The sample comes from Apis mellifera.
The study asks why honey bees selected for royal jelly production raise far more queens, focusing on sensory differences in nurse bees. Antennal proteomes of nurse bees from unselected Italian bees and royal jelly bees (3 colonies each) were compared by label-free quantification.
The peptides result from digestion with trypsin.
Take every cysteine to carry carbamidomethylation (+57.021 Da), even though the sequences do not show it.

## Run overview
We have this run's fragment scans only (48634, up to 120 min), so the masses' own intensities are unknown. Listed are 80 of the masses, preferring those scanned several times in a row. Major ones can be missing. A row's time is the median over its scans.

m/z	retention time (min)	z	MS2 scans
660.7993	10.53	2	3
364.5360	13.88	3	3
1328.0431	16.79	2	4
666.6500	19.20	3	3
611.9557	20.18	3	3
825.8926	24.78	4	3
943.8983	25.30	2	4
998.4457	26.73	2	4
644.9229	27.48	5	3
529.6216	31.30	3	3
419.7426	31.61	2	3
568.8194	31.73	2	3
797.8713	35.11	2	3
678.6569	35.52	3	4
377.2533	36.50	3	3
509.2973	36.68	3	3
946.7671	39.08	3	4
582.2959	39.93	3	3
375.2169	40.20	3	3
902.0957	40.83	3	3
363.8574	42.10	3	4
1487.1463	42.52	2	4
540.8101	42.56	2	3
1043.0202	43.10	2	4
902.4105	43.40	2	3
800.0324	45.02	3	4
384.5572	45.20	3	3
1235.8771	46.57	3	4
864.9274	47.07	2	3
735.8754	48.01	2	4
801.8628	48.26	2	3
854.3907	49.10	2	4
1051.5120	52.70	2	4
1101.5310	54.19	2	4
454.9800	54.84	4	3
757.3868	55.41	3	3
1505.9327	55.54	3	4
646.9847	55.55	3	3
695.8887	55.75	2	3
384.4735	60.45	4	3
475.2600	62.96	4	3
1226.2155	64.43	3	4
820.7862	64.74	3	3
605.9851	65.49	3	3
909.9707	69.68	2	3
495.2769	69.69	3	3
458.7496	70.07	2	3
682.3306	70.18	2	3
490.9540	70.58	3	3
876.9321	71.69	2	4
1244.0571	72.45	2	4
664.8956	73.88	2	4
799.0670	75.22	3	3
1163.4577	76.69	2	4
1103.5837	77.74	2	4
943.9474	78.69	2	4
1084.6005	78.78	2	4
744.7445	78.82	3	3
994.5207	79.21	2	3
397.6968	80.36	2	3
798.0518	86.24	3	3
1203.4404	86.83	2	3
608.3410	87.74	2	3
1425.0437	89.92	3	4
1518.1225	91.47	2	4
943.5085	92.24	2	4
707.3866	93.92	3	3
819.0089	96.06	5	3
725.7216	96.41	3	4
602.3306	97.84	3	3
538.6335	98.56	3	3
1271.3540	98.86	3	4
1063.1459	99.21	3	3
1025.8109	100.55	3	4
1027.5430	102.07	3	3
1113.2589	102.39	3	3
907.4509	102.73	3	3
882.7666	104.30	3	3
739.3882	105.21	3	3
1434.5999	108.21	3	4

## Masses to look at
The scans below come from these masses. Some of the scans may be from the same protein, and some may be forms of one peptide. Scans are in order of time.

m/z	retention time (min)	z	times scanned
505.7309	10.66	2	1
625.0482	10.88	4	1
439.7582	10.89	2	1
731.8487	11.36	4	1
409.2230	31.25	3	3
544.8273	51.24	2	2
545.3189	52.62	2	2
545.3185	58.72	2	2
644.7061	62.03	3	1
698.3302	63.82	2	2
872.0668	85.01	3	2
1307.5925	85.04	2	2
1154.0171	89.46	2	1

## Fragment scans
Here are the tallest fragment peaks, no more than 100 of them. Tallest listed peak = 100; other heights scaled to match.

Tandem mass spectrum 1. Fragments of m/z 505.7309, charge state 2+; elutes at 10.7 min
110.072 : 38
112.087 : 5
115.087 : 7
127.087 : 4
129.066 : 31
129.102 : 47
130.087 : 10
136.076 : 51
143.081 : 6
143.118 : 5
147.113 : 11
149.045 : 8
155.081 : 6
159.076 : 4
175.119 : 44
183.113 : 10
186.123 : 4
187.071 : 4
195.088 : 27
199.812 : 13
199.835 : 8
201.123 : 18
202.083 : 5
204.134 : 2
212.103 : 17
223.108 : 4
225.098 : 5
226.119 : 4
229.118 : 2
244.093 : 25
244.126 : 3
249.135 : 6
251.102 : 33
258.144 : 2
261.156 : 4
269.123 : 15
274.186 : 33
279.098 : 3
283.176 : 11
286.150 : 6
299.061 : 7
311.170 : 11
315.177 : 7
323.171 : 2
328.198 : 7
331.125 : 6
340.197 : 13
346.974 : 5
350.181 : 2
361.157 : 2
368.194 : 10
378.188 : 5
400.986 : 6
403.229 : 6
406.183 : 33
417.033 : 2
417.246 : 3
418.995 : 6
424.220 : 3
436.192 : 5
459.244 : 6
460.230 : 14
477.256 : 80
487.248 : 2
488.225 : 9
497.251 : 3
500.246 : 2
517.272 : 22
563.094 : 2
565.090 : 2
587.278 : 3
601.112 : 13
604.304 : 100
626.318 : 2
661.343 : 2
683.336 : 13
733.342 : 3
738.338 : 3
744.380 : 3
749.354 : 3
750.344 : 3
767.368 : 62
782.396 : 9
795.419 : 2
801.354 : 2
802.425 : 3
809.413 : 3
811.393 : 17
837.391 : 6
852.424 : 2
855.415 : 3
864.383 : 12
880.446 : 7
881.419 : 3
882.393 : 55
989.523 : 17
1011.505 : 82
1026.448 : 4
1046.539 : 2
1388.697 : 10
Proposed sequence: GADYSNEVR
ID confidence: confident, 99%
Annotation: 112.087 (immonium R-NH3), 129.066 (b2), 136.076 (immonium Y), 175.119 (y1), 244.093 (b3), 274.186 (y2), 331.125 (int SNE), 403.229 (y3), 500.246 (y4-NH3), 517.272 (y4), 587.278 (y5-NH3), 604.304 (y5), 749.354 (y6-H2O), 750.344 (y6-NH3), 767.368 (y6), 864.383 (y7-H2O), 882.393 (y7)

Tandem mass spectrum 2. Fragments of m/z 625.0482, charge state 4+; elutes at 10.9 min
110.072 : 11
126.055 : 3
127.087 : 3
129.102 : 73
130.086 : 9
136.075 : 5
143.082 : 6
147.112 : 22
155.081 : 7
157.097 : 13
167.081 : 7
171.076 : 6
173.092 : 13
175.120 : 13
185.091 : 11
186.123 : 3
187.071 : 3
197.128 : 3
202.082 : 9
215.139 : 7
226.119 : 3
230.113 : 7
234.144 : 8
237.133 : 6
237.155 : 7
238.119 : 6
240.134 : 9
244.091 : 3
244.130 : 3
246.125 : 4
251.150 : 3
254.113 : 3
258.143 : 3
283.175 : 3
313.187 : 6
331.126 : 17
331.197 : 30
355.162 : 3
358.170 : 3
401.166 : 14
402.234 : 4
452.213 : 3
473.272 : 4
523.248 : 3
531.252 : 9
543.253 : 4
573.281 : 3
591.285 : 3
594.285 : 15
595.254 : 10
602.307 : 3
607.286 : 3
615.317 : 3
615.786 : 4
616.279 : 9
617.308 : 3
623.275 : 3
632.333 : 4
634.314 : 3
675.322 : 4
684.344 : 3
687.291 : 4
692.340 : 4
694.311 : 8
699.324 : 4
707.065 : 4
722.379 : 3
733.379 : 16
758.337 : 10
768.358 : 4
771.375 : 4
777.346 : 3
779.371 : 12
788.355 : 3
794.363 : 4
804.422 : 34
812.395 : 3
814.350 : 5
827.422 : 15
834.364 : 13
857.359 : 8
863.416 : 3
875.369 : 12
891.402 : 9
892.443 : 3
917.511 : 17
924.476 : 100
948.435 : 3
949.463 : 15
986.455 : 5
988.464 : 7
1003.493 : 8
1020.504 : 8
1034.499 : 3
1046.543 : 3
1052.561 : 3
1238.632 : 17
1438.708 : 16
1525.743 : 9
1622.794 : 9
Proposed sequence: AEDKNETSPSAEGEKPPQEAAPSK
ID confidence: confident, 99%
Annotation: 129.102 (y1-H2O), 130.086 (y1-NH3), 147.112 (y1), 157.097 (y3-H2O(2+)), 173.092 (a2), 234.144 (y2), 240.134 (int AAP), 313.187 (y3-H2O), 331.197 (y3), 355.162 (int PQE), 358.170 (int DKN), 402.234 (y4), 452.213 (int PPQE), 473.272 (y5), 523.248 (int PPQEA), 594.285 (int PPQEAA), 602.307 (y6), 607.286 (y23(4+)), 684.344 (y13(2+)), 687.291 (b6), 699.324 (b20(3+)), 827.422 (y8), 857.359 (b8-H2O), 875.369 (b8), 924.476 (y9), 948.435 (b18(2+)), 1052.561 (y10), 1238.632 (y12), 1438.708 (y14), 1525.743 (y15), 1622.794 (y16)

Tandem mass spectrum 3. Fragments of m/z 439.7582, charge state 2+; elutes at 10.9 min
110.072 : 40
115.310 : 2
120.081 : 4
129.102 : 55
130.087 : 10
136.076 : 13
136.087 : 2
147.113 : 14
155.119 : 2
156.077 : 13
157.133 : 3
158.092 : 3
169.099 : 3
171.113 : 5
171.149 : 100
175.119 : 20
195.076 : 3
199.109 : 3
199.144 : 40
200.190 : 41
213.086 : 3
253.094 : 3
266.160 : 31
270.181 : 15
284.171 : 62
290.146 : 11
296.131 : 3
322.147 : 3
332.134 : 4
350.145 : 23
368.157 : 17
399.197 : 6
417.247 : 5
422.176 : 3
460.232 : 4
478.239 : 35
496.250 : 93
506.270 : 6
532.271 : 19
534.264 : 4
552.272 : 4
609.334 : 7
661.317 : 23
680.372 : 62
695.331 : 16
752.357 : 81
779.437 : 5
Proposed sequence: VVALPDHK
ID confidence: confident, 99%
Annotation: 110.072 (immonium H), 129.102 (y1-H2O), 130.087 (y1-NH3), 147.113 (y1), 171.113 (int VA), 171.149 (a2), 199.144 (b2), 213.086 (int PD), 253.094 (int DH), 266.160 (y2-H2O), 270.181 (b3), 284.171 (y2), 350.145 (int PDH), 399.197 (y3), 478.239 (y4-H2O), 496.250 (y4), 609.334 (y5), 680.372 (y6), 779.437 (y7)

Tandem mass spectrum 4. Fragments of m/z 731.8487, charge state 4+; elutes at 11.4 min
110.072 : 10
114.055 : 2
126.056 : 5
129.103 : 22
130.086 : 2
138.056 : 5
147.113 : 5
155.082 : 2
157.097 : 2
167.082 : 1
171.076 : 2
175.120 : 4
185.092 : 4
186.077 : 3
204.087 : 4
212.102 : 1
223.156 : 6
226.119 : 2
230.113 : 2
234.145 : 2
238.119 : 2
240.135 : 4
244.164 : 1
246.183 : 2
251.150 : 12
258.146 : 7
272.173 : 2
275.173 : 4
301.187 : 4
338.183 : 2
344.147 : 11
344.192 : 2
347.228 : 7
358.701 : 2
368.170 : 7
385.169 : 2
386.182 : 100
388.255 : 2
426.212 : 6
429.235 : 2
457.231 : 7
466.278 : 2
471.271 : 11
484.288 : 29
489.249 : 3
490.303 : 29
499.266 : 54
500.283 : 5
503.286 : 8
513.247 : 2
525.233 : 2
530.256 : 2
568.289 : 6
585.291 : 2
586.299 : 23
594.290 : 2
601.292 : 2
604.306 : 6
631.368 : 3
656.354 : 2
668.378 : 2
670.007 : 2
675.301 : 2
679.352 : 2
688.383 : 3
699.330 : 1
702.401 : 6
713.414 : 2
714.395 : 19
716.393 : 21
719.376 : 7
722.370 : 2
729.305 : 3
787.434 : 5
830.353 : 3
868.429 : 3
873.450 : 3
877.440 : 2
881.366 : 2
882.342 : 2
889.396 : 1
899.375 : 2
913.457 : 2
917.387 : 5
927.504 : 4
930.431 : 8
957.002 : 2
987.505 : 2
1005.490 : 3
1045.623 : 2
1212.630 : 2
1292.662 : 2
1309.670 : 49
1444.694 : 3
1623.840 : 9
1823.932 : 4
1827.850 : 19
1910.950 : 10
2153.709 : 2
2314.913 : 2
Proposed sequence: [Acetyl]-AEDKNETSPSAEGEKPPQEAAPSKQEK
ID confidence: confident, 98%
Annotation: 114.055 (b1), 129.103 (y1-H2O), 130.086 (y1-NH3), 147.113 (y1), 240.135 (int AAP), 258.146 (y2-H2O), 344.192 (int SKQ), 358.701 (y6(2+)), 385.169 (int PSAE), 594.290 (int PPQEAA), 670.007 (y19(3+)), 716.393 (y6), 729.305 (b6), 787.434 (y7), 830.353 (b7), 868.429 (y16-NH3(2+)), 889.396 (a8), 899.375 (b8-H2O), 917.387 (b8), 987.505 (y9), 1212.630 (y11), 1292.662 (y12-NH3), 1309.670 (y12), 1623.840 (y15), 1823.932 (y17), 1910.950 (y18)

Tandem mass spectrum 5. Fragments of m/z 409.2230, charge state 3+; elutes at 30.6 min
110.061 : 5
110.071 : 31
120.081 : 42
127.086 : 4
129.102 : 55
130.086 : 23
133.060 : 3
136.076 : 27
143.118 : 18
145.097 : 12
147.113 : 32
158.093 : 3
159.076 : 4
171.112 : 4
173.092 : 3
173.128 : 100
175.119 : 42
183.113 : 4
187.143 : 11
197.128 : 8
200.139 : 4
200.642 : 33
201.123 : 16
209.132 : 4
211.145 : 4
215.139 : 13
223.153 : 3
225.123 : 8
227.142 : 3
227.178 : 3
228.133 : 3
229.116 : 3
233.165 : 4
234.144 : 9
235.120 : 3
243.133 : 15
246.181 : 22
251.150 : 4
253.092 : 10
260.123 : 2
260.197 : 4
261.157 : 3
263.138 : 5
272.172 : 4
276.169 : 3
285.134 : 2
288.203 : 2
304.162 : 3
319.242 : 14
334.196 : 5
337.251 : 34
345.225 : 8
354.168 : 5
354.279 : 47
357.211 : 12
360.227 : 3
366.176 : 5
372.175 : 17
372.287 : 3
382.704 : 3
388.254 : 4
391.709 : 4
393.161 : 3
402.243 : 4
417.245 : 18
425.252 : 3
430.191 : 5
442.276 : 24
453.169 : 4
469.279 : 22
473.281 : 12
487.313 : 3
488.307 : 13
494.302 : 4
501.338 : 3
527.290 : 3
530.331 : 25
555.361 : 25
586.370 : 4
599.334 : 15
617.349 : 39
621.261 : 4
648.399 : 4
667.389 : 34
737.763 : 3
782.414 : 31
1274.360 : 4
Proposed sequence: ATGTIDHILER
ID confidence: confident, 99%
Annotation: 110.071 (immonium H), 145.097 (a2), 158.093 (y1-NH3), 173.092 (b2), 175.119 (y1), 304.162 (y2), 334.196 (y5(2+)), 382.704 (y6-H2O(2+)), 391.709 (y6(2+)), 417.245 (y3), 527.290 (y9(2+)), 530.331 (y4), 667.389 (y5), 782.414 (y6)

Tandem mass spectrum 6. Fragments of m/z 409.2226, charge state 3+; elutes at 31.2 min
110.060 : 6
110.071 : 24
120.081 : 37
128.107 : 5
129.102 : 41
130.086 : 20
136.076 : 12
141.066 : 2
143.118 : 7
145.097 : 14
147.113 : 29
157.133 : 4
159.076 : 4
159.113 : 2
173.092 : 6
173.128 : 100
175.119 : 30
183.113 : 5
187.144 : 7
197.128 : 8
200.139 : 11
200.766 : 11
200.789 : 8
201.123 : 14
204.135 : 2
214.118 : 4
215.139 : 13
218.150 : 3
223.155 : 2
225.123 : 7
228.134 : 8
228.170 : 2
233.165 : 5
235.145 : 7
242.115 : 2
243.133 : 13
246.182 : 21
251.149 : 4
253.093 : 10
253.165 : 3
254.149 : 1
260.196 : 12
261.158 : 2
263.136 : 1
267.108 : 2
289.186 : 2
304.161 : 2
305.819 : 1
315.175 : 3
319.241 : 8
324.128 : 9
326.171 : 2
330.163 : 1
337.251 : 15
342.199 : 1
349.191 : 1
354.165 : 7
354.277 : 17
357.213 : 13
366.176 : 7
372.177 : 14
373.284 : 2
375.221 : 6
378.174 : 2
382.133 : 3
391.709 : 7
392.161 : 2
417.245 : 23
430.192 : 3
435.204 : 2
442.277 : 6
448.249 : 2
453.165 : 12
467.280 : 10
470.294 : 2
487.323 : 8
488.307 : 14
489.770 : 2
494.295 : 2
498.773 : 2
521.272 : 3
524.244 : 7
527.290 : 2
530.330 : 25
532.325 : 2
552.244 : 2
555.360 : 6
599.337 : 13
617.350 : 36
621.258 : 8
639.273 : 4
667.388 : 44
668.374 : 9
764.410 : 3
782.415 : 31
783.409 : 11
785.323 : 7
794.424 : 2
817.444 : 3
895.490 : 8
The same precursor as scan 5. Recurring here: that scan's y1, y2, y3, y4, y5, y6, y6(2+) and y9(2+).
Proposed sequence: ATGTIDHILER
ID confidence: confident, 99%
Annotation: 110.071 (immonium H), 145.097 (a2), 173.092 (b2), 175.119 (y1), 304.161 (y2), 330.163 (int TID), 366.176 (int IDH), 391.709 (y6(2+)), 417.245 (y3), 448.249 (y7(2+)), 489.770 (y8-H2O(2+)), 498.773 (y8(2+)), 527.290 (y9(2+)), 530.330 (y4), 667.388 (y5), 764.410 (y6-H2O), 782.415 (y6), 895.490 (y7)

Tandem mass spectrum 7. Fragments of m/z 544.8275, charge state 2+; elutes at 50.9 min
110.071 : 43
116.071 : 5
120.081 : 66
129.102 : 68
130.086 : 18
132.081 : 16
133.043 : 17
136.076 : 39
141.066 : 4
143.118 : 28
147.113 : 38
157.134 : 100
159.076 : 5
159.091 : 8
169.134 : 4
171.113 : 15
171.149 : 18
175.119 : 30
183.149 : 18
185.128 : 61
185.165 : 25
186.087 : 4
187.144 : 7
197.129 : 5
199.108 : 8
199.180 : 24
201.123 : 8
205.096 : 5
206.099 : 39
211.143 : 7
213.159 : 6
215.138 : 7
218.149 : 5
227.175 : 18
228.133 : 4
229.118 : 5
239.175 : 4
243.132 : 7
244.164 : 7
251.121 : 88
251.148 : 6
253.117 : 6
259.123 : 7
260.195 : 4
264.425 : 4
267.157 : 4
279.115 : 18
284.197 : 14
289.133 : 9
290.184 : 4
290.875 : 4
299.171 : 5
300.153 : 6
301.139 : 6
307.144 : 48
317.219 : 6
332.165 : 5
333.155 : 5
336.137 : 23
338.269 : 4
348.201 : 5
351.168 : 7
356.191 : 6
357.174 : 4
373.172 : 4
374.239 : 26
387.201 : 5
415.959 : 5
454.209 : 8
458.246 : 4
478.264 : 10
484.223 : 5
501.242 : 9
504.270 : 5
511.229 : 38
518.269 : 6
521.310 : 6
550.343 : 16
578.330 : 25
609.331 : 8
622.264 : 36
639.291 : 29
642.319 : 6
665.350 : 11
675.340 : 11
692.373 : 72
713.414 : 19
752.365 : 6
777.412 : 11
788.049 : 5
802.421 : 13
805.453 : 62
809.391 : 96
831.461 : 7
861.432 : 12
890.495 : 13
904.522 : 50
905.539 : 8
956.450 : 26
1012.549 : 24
Proposed sequence: AIVLNGFGGLK
ID confidence: confident, 99%
Annotation: 120.081 (immonium F), 129.102 (y1-H2O), 130.086 (y1-NH3), 147.113 (y1), 157.134 (a2), 185.128 (b2), 228.133 (int GGL), 260.195 (y2), 284.197 (b3), 317.219 (y3), 374.239 (y4), 521.310 (y5), 550.343 (b6-H2O), 578.330 (y6), 675.340 (y7-NH3), 692.373 (y7), 805.453 (y8), 904.522 (y9)
Another precursor seems to contribute: MFGIQGFCK (2+), giving 279.115 (b2), 307.144 (y2), 336.137 (b3), 454.209 (y3), 511.229 (y4), 639.291 (y5)

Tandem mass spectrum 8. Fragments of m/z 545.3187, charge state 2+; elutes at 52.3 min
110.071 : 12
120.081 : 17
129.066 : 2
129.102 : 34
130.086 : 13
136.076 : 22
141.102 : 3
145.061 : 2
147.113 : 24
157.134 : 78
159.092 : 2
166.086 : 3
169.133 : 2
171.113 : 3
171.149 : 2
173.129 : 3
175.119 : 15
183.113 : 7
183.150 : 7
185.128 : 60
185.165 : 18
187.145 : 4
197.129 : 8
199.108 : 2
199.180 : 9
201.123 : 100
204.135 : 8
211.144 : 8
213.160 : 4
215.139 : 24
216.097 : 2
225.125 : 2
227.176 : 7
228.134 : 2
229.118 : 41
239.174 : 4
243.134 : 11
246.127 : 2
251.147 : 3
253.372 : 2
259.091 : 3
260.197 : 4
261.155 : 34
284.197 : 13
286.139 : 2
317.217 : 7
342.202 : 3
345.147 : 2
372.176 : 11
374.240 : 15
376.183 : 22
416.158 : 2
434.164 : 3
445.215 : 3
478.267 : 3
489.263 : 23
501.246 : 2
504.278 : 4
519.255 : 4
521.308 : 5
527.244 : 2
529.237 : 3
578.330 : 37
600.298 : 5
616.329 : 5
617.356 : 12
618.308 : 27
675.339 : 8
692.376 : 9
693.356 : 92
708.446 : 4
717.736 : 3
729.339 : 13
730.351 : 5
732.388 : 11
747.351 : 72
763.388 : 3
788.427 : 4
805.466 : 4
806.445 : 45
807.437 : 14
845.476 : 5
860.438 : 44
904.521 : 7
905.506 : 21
Relative to scan 7, the neutral mass is about 0.98 Da heavier. The peaks in common include scan 7's b2, b3, y1, y2, y3, y4, y5 and y6. Shifted by that mass: that scan's y7 to 693.356, y8 to 806.445, y9 to 905.506.
Proposed sequence: AIVLN[Deamidated]GFGGLK
ID confidence: confident, 99%
Annotation: 120.081 (immonium F), 129.102 (y1-H2O), 130.086 (y1-NH3), 147.113 (y1), 157.134 (a2), 185.128 (b2), 228.134 (int GGL), 260.197 (y2), 261.155 (y5(2+)), 284.197 (b3), 286.139 (int LN[Deamidated]G), 317.217 (y3), 374.240 (y4), 504.278 (y5-NH3), 521.308 (y5), 578.330 (y6), 693.356 (y7), 806.445 (y8), 905.506 (y9)

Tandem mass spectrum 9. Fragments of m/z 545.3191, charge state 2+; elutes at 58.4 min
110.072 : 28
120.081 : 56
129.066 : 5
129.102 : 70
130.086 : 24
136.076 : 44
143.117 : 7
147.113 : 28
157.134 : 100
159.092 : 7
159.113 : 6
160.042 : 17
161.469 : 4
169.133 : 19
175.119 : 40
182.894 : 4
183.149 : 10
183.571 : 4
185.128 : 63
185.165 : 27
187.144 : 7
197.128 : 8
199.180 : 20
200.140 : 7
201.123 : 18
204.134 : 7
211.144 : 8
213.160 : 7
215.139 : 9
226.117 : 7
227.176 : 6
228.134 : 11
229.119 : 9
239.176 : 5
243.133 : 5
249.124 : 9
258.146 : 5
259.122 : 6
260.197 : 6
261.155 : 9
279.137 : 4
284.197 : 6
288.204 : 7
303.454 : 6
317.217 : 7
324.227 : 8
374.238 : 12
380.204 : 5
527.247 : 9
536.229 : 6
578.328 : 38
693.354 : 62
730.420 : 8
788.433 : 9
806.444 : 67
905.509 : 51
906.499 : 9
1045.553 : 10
The same precursor as scan 8, but 6 min later. Recurring here: scan 8's y2, y3, y4, y5(2+), y6, y7, y8 and y9.
Proposed sequence: AIVLN[Deamidated]GFGGLK
ID confidence: confident, 99%
Annotation: 120.081 (immonium F), 129.102 (y1-H2O), 130.086 (y1-NH3), 147.113 (y1), 157.134 (a2), 185.128 (b2), 185.165 (int IV-CO), 201.123 (int LN[Deamidated]-CO), 213.160 (int IV), 228.134 (int GGL), 229.119 (int LN[Deamidated]), 260.197 (y2), 261.155 (y5(2+)), 284.197 (b3), 317.217 (y3), 374.238 (y4), 578.328 (y6), 693.354 (y7), 806.444 (y8), 905.509 (y9)

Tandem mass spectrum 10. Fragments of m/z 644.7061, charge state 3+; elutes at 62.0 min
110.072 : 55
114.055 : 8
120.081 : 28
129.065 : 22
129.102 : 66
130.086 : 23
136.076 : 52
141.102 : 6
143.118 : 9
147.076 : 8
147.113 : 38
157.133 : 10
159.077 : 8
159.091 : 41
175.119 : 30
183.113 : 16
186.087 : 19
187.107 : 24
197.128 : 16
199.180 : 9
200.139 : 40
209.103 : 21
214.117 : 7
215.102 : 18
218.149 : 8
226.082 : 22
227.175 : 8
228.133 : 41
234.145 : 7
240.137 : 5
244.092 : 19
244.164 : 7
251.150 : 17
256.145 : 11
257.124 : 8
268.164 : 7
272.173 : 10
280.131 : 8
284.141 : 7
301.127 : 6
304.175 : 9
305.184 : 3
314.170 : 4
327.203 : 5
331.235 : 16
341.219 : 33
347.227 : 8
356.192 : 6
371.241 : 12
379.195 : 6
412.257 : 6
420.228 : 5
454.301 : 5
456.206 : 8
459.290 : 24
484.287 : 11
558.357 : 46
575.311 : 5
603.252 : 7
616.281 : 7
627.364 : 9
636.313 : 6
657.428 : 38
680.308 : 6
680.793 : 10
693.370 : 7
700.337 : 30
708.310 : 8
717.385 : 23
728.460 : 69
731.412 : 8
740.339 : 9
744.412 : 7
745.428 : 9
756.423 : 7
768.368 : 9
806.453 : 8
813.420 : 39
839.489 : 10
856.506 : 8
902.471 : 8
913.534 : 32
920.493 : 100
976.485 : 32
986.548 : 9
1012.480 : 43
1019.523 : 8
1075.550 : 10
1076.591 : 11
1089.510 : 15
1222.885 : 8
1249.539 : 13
Proposed sequence: NLLLHSAGGGVGQAVVQLAK
ID confidence: confident, 99%
Annotation: 110.072 (immonium H), 129.102 (y1-H2O), 130.086 (y1-NH3), 147.113 (y1), 186.087 (int AGG), 200.139 (a2), 214.117 (int GGV), 218.149 (y2), 228.133 (b2), 257.124 (int GQA), 327.203 (int VVQ), 331.235 (y3), 341.219 (b3), 356.192 (int VGQA), 412.257 (int VQLA), 454.301 (b4), 459.290 (y4), 558.357 (y5), 657.428 (y6), 728.460 (y7), 731.412 (b7-H2O), 806.453 (b8), 839.489 (y8-NH3), 902.471 (b10-H2O), 913.534 (y9), 920.493 (b10), 1076.591 (b12)

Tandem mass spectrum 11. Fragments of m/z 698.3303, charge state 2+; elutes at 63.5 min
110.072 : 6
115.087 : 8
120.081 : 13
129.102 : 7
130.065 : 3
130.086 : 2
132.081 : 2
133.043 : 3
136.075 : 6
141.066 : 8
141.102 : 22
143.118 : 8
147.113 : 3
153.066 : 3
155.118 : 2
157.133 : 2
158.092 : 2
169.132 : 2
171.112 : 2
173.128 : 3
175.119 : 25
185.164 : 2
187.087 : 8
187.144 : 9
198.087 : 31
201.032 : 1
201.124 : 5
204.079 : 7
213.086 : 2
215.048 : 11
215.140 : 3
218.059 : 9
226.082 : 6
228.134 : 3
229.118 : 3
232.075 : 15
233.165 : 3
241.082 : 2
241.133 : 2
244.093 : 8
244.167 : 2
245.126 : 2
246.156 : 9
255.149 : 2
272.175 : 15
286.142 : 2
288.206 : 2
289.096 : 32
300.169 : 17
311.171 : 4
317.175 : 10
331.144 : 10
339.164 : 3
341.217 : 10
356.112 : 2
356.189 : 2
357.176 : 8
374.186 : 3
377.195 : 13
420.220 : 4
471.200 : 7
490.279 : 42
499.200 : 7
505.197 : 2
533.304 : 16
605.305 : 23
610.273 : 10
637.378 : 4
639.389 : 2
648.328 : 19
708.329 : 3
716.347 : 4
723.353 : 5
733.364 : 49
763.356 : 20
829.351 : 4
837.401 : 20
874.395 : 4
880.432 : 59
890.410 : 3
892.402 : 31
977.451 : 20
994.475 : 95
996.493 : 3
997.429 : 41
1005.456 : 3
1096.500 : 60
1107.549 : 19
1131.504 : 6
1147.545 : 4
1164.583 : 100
Proposed sequence: ACGLNFQDLMAR
ID confidence: confident, 99%
Annotation: 120.081 (immonium F), 133.043 (immonium C(cam)), 143.118 (int GL-CO), 158.092 (y1-NH3), 171.112 (int GL), 175.119 (y1), 201.124 (int DL-CO), 204.079 (a2), 218.059 (int CG), 228.134 (int LN), 229.118 (int DL), 232.075 (b2), 244.093 (int QD), 246.156 (y2), 289.096 (b3), 331.144 (int CGL), 357.176 (int QDL), 377.195 (y3), 490.279 (y4), 499.200 (b5-NH3), 605.305 (y5), 733.364 (y6), 880.432 (y7), 977.451 (y8-NH3), 994.475 (y8), 1107.549 (y9), 1147.545 (y10-NH3), 1164.583 (y10)

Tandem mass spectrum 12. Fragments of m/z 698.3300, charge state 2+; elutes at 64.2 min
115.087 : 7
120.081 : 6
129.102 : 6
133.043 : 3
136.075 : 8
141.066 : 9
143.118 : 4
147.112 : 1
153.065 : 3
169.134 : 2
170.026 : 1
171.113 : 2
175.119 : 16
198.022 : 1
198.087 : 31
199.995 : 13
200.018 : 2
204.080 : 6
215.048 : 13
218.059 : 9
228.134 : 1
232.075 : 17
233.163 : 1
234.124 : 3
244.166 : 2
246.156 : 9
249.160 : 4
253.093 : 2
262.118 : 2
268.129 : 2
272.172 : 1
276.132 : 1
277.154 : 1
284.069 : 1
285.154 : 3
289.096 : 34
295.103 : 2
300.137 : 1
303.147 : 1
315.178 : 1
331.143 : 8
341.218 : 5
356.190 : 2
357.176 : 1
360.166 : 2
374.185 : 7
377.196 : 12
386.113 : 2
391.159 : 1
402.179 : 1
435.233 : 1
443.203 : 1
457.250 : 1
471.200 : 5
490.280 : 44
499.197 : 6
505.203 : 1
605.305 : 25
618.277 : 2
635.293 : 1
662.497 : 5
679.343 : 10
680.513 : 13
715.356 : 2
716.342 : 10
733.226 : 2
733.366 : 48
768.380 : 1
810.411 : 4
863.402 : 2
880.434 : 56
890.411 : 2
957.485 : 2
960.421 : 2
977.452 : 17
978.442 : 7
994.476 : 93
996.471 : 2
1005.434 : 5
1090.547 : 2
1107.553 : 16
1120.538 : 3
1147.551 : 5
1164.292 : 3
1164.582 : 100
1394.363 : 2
The same precursor as scan 11. Recurring here: scan 11's y3, y4, y5, y6, y7, y8, y9 and y10.
Proposed sequence: ACGLNFQDLMAR
ID confidence: confident, 99%
Annotation: 120.081 (immonium F), 133.043 (immonium C(cam)), 143.118 (int GL-CO), 171.113 (int GL), 175.119 (y1), 204.080 (a2), 218.059 (int CG), 228.134 (int LN), 232.075 (b2), 234.124 (int NF-CO), 246.156 (y2), 262.118 (int NF), 276.132 (int FQ), 285.154 (int GLN), 289.096 (b3), 331.143 (int CGL), 357.176 (int QDL), 360.166 (y3-NH3), 374.185 (a4), 377.196 (y3), 391.159 (int FQD), 402.179 (b4), 490.280 (y4), 499.197 (b5-NH3), 505.203 (int NFQD), 605.305 (y5), 715.356 (y6-H2O), 716.342 (y6-NH3), 733.366 (y6), 863.402 (y7-NH3), 880.434 (y7), 977.452 (y8-NH3), 994.476 (y8), 1107.553 (y9), 1147.551 (y10-NH3), 1164.582 (y10)

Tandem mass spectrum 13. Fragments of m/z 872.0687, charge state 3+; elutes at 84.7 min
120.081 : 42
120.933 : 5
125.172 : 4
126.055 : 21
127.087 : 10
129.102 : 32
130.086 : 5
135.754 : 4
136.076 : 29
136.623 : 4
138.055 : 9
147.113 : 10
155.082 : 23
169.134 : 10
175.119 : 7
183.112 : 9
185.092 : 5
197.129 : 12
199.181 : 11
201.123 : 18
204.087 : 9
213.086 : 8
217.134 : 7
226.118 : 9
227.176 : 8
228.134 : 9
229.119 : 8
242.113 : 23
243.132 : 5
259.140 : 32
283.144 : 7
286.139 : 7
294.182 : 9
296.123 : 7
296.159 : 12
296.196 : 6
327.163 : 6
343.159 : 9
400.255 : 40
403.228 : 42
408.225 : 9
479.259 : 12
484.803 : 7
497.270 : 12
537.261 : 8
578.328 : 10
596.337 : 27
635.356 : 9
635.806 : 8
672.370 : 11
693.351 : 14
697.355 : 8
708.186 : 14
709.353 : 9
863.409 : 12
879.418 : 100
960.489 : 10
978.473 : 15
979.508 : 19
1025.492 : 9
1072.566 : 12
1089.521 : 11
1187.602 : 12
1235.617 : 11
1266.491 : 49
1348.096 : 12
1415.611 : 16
Proposed sequence: TPFIMGSECAGDIEQVGEGVENFK
ID confidence: probable, 90%
Annotation: 120.081 (immonium F), 129.102 (y1-H2O), 130.086 (y1-NH3), 147.113 (y1), 286.139 (int GDI), 294.182 (y2), 343.159 (int VEN), 408.225 (y3), 537.261 (y4), 693.351 (y6), 863.409 (b8), 879.418 (y8), 960.489 (y9-H2O), 978.473 (y9), 1089.521 (y10-NH3), 1266.491 (b12)

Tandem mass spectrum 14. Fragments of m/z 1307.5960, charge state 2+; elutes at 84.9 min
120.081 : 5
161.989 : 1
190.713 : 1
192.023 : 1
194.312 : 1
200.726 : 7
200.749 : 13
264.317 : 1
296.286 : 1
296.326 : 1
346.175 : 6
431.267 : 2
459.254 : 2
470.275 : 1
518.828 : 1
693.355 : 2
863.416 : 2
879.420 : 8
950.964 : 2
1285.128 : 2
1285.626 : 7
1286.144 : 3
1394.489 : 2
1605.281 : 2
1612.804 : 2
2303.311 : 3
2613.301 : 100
Proposed sequence: TPFIMGSECAGDIEQVGEGVENFK
ID confidence: possible, 60%
Competing matches: none of these [possible, 40%]
Annotation: 120.081 (immonium F), 346.175 (b3), 431.267 (a4), 459.254 (b4), 693.355 (y6), 879.420 (y8)

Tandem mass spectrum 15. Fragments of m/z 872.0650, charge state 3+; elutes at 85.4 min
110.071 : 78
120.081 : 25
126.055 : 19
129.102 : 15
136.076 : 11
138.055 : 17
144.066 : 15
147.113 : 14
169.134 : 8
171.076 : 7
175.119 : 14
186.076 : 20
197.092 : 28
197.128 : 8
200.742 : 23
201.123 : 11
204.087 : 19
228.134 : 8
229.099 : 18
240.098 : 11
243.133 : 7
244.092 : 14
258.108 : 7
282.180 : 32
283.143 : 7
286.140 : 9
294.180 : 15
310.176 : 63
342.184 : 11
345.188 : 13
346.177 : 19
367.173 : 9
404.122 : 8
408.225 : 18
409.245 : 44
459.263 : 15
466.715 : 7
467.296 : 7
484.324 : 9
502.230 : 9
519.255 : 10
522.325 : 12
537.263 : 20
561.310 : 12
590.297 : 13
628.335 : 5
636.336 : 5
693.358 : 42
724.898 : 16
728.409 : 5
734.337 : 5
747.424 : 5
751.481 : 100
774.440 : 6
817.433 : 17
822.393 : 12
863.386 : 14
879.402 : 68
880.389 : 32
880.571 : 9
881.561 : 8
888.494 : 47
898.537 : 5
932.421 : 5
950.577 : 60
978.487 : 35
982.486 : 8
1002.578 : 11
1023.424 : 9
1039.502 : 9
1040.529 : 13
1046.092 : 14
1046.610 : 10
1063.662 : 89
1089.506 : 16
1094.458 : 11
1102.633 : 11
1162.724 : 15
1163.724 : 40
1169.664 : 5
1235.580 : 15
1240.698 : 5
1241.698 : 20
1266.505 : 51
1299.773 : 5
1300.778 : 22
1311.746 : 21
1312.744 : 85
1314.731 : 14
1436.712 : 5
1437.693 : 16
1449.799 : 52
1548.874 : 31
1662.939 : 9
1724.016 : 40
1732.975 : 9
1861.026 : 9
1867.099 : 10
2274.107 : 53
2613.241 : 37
The same precursor as scan 13. Recurring here: that scan's b12, y1, y2, y3, y4, y6 and y9.
Proposed sequence: TPFIMGSECAGDIEQVGEGVENFK
ID confidence: confident, 99%
Annotation: 120.081 (immonium F), 129.102 (y1-H2O), 147.113 (y1), 294.180 (y2), 346.177 (b3), 408.225 (y3), 459.263 (b4), 519.255 (y4-H2O), 537.263 (y4), 590.297 (b5), 636.336 (y5), 693.358 (y6), 822.393 (y7), 863.386 (b8), 932.421 (y17-NH3(2+)), 978.487 (y9), 1023.424 (b9), 1089.506 (y10-NH3), 1094.458 (b10), 1235.580 (y11), 1266.505 (b12)

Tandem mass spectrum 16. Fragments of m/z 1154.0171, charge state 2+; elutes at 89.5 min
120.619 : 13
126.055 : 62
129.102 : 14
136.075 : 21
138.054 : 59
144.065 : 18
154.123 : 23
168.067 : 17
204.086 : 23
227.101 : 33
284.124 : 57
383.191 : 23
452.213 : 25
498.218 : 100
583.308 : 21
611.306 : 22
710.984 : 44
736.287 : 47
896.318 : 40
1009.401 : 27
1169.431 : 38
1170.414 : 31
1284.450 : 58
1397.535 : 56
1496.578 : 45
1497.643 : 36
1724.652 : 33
Proposed sequence: ISPEGVDIVLDCLCGEECNK
ID confidence: probable, 90%
Annotation: 129.102 (y1-H2O), 284.124 (int PEG), 383.191 (int PEGV), 498.218 (int PEGVD), 583.308 (b6), 736.287 (y6), 896.318 (y7), 1009.401 (y8), 1169.431 (y9), 1284.450 (y10), 1397.535 (y11)

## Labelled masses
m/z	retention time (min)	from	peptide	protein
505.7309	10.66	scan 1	GADYSNEVR	Synaptic vesicle membrane protein VAT-1 homolog-like isoform X1 (A0A7M7H0J4)
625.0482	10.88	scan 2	AEDKNETSPSAEGEKPPQEAAPSK	Synaptic vesicle membrane protein VAT-1 homolog-like isoform X1 (A0A7M7H0J4)
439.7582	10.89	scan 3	VVALPDHK	Synaptic vesicle membrane protein VAT-1 homolog-like isoform X1 (A0A7M7H0J4)
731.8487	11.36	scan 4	[Acetyl]-AEDKNETSPSAEGEKPPQEAAPSKQEK	Synaptic vesicle membrane protein VAT-1 homolog-like isoform X1 (A0A7M7H0J4)
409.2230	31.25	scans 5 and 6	ATGTIDHILER	Synaptic vesicle membrane protein VAT-1 homolog-like isoform X1 (A0A7M7H0J4)
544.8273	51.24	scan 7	AIVLNGFGGLK	Synaptic vesicle membrane protein VAT-1 homolog-like isoform X1 (A0A7M7H0J4)
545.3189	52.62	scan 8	AIVLN[Deamidated]GFGGLK	Synaptic vesicle membrane protein VAT-1 homolog-like isoform X1 (A0A7M7H0J4)
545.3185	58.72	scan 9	AIVLN[Deamidated]GFGGLK	Synaptic vesicle membrane protein VAT-1 homolog-like isoform X1 (A0A7M7H0J4)
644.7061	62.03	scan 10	NLLLHSAGGGVGQAVVQLAK	Synaptic vesicle membrane protein VAT-1 homolog-like isoform X1 (A0A7M7H0J4)
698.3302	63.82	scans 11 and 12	ACGLNFQDLMAR	Synaptic vesicle membrane protein VAT-1 homolog-like isoform X1 (A0A7M7H0J4)
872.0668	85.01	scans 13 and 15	TPFIMGSECAGDIEQVGEGVENFK	Synaptic vesicle membrane protein VAT-1 homolog-like isoform X1 (A0A7M7H0J4)
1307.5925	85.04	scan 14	TPFIMGSECAGDIEQVGEGVENFK (uncertain)	Synaptic vesicle membrane protein VAT-1 homolog-like isoform X1 (A0A7M7H0J4), if the peptide is right
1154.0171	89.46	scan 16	ISPEGVDIVLDCLCGEECNK	Synaptic vesicle membrane protein VAT-1 homolog-like isoform X1 (A0A7M7H0J4)

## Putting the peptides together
- Scans 1, 2, 3, 4, 5, 6, 7, 8, 9, 10, 11, 12, 13, 15 and 16: 10 peptides of Synaptic vesicle membrane protein VAT-1 homolog-like isoform X1 (409207, A0A7M7H0J4). These scans cover residues 2-28, 67-77, 100-111, 121-144, 149-156, 206-225, 246-265 and 267-286 of its 471 residues. Scan 14 may belong here too.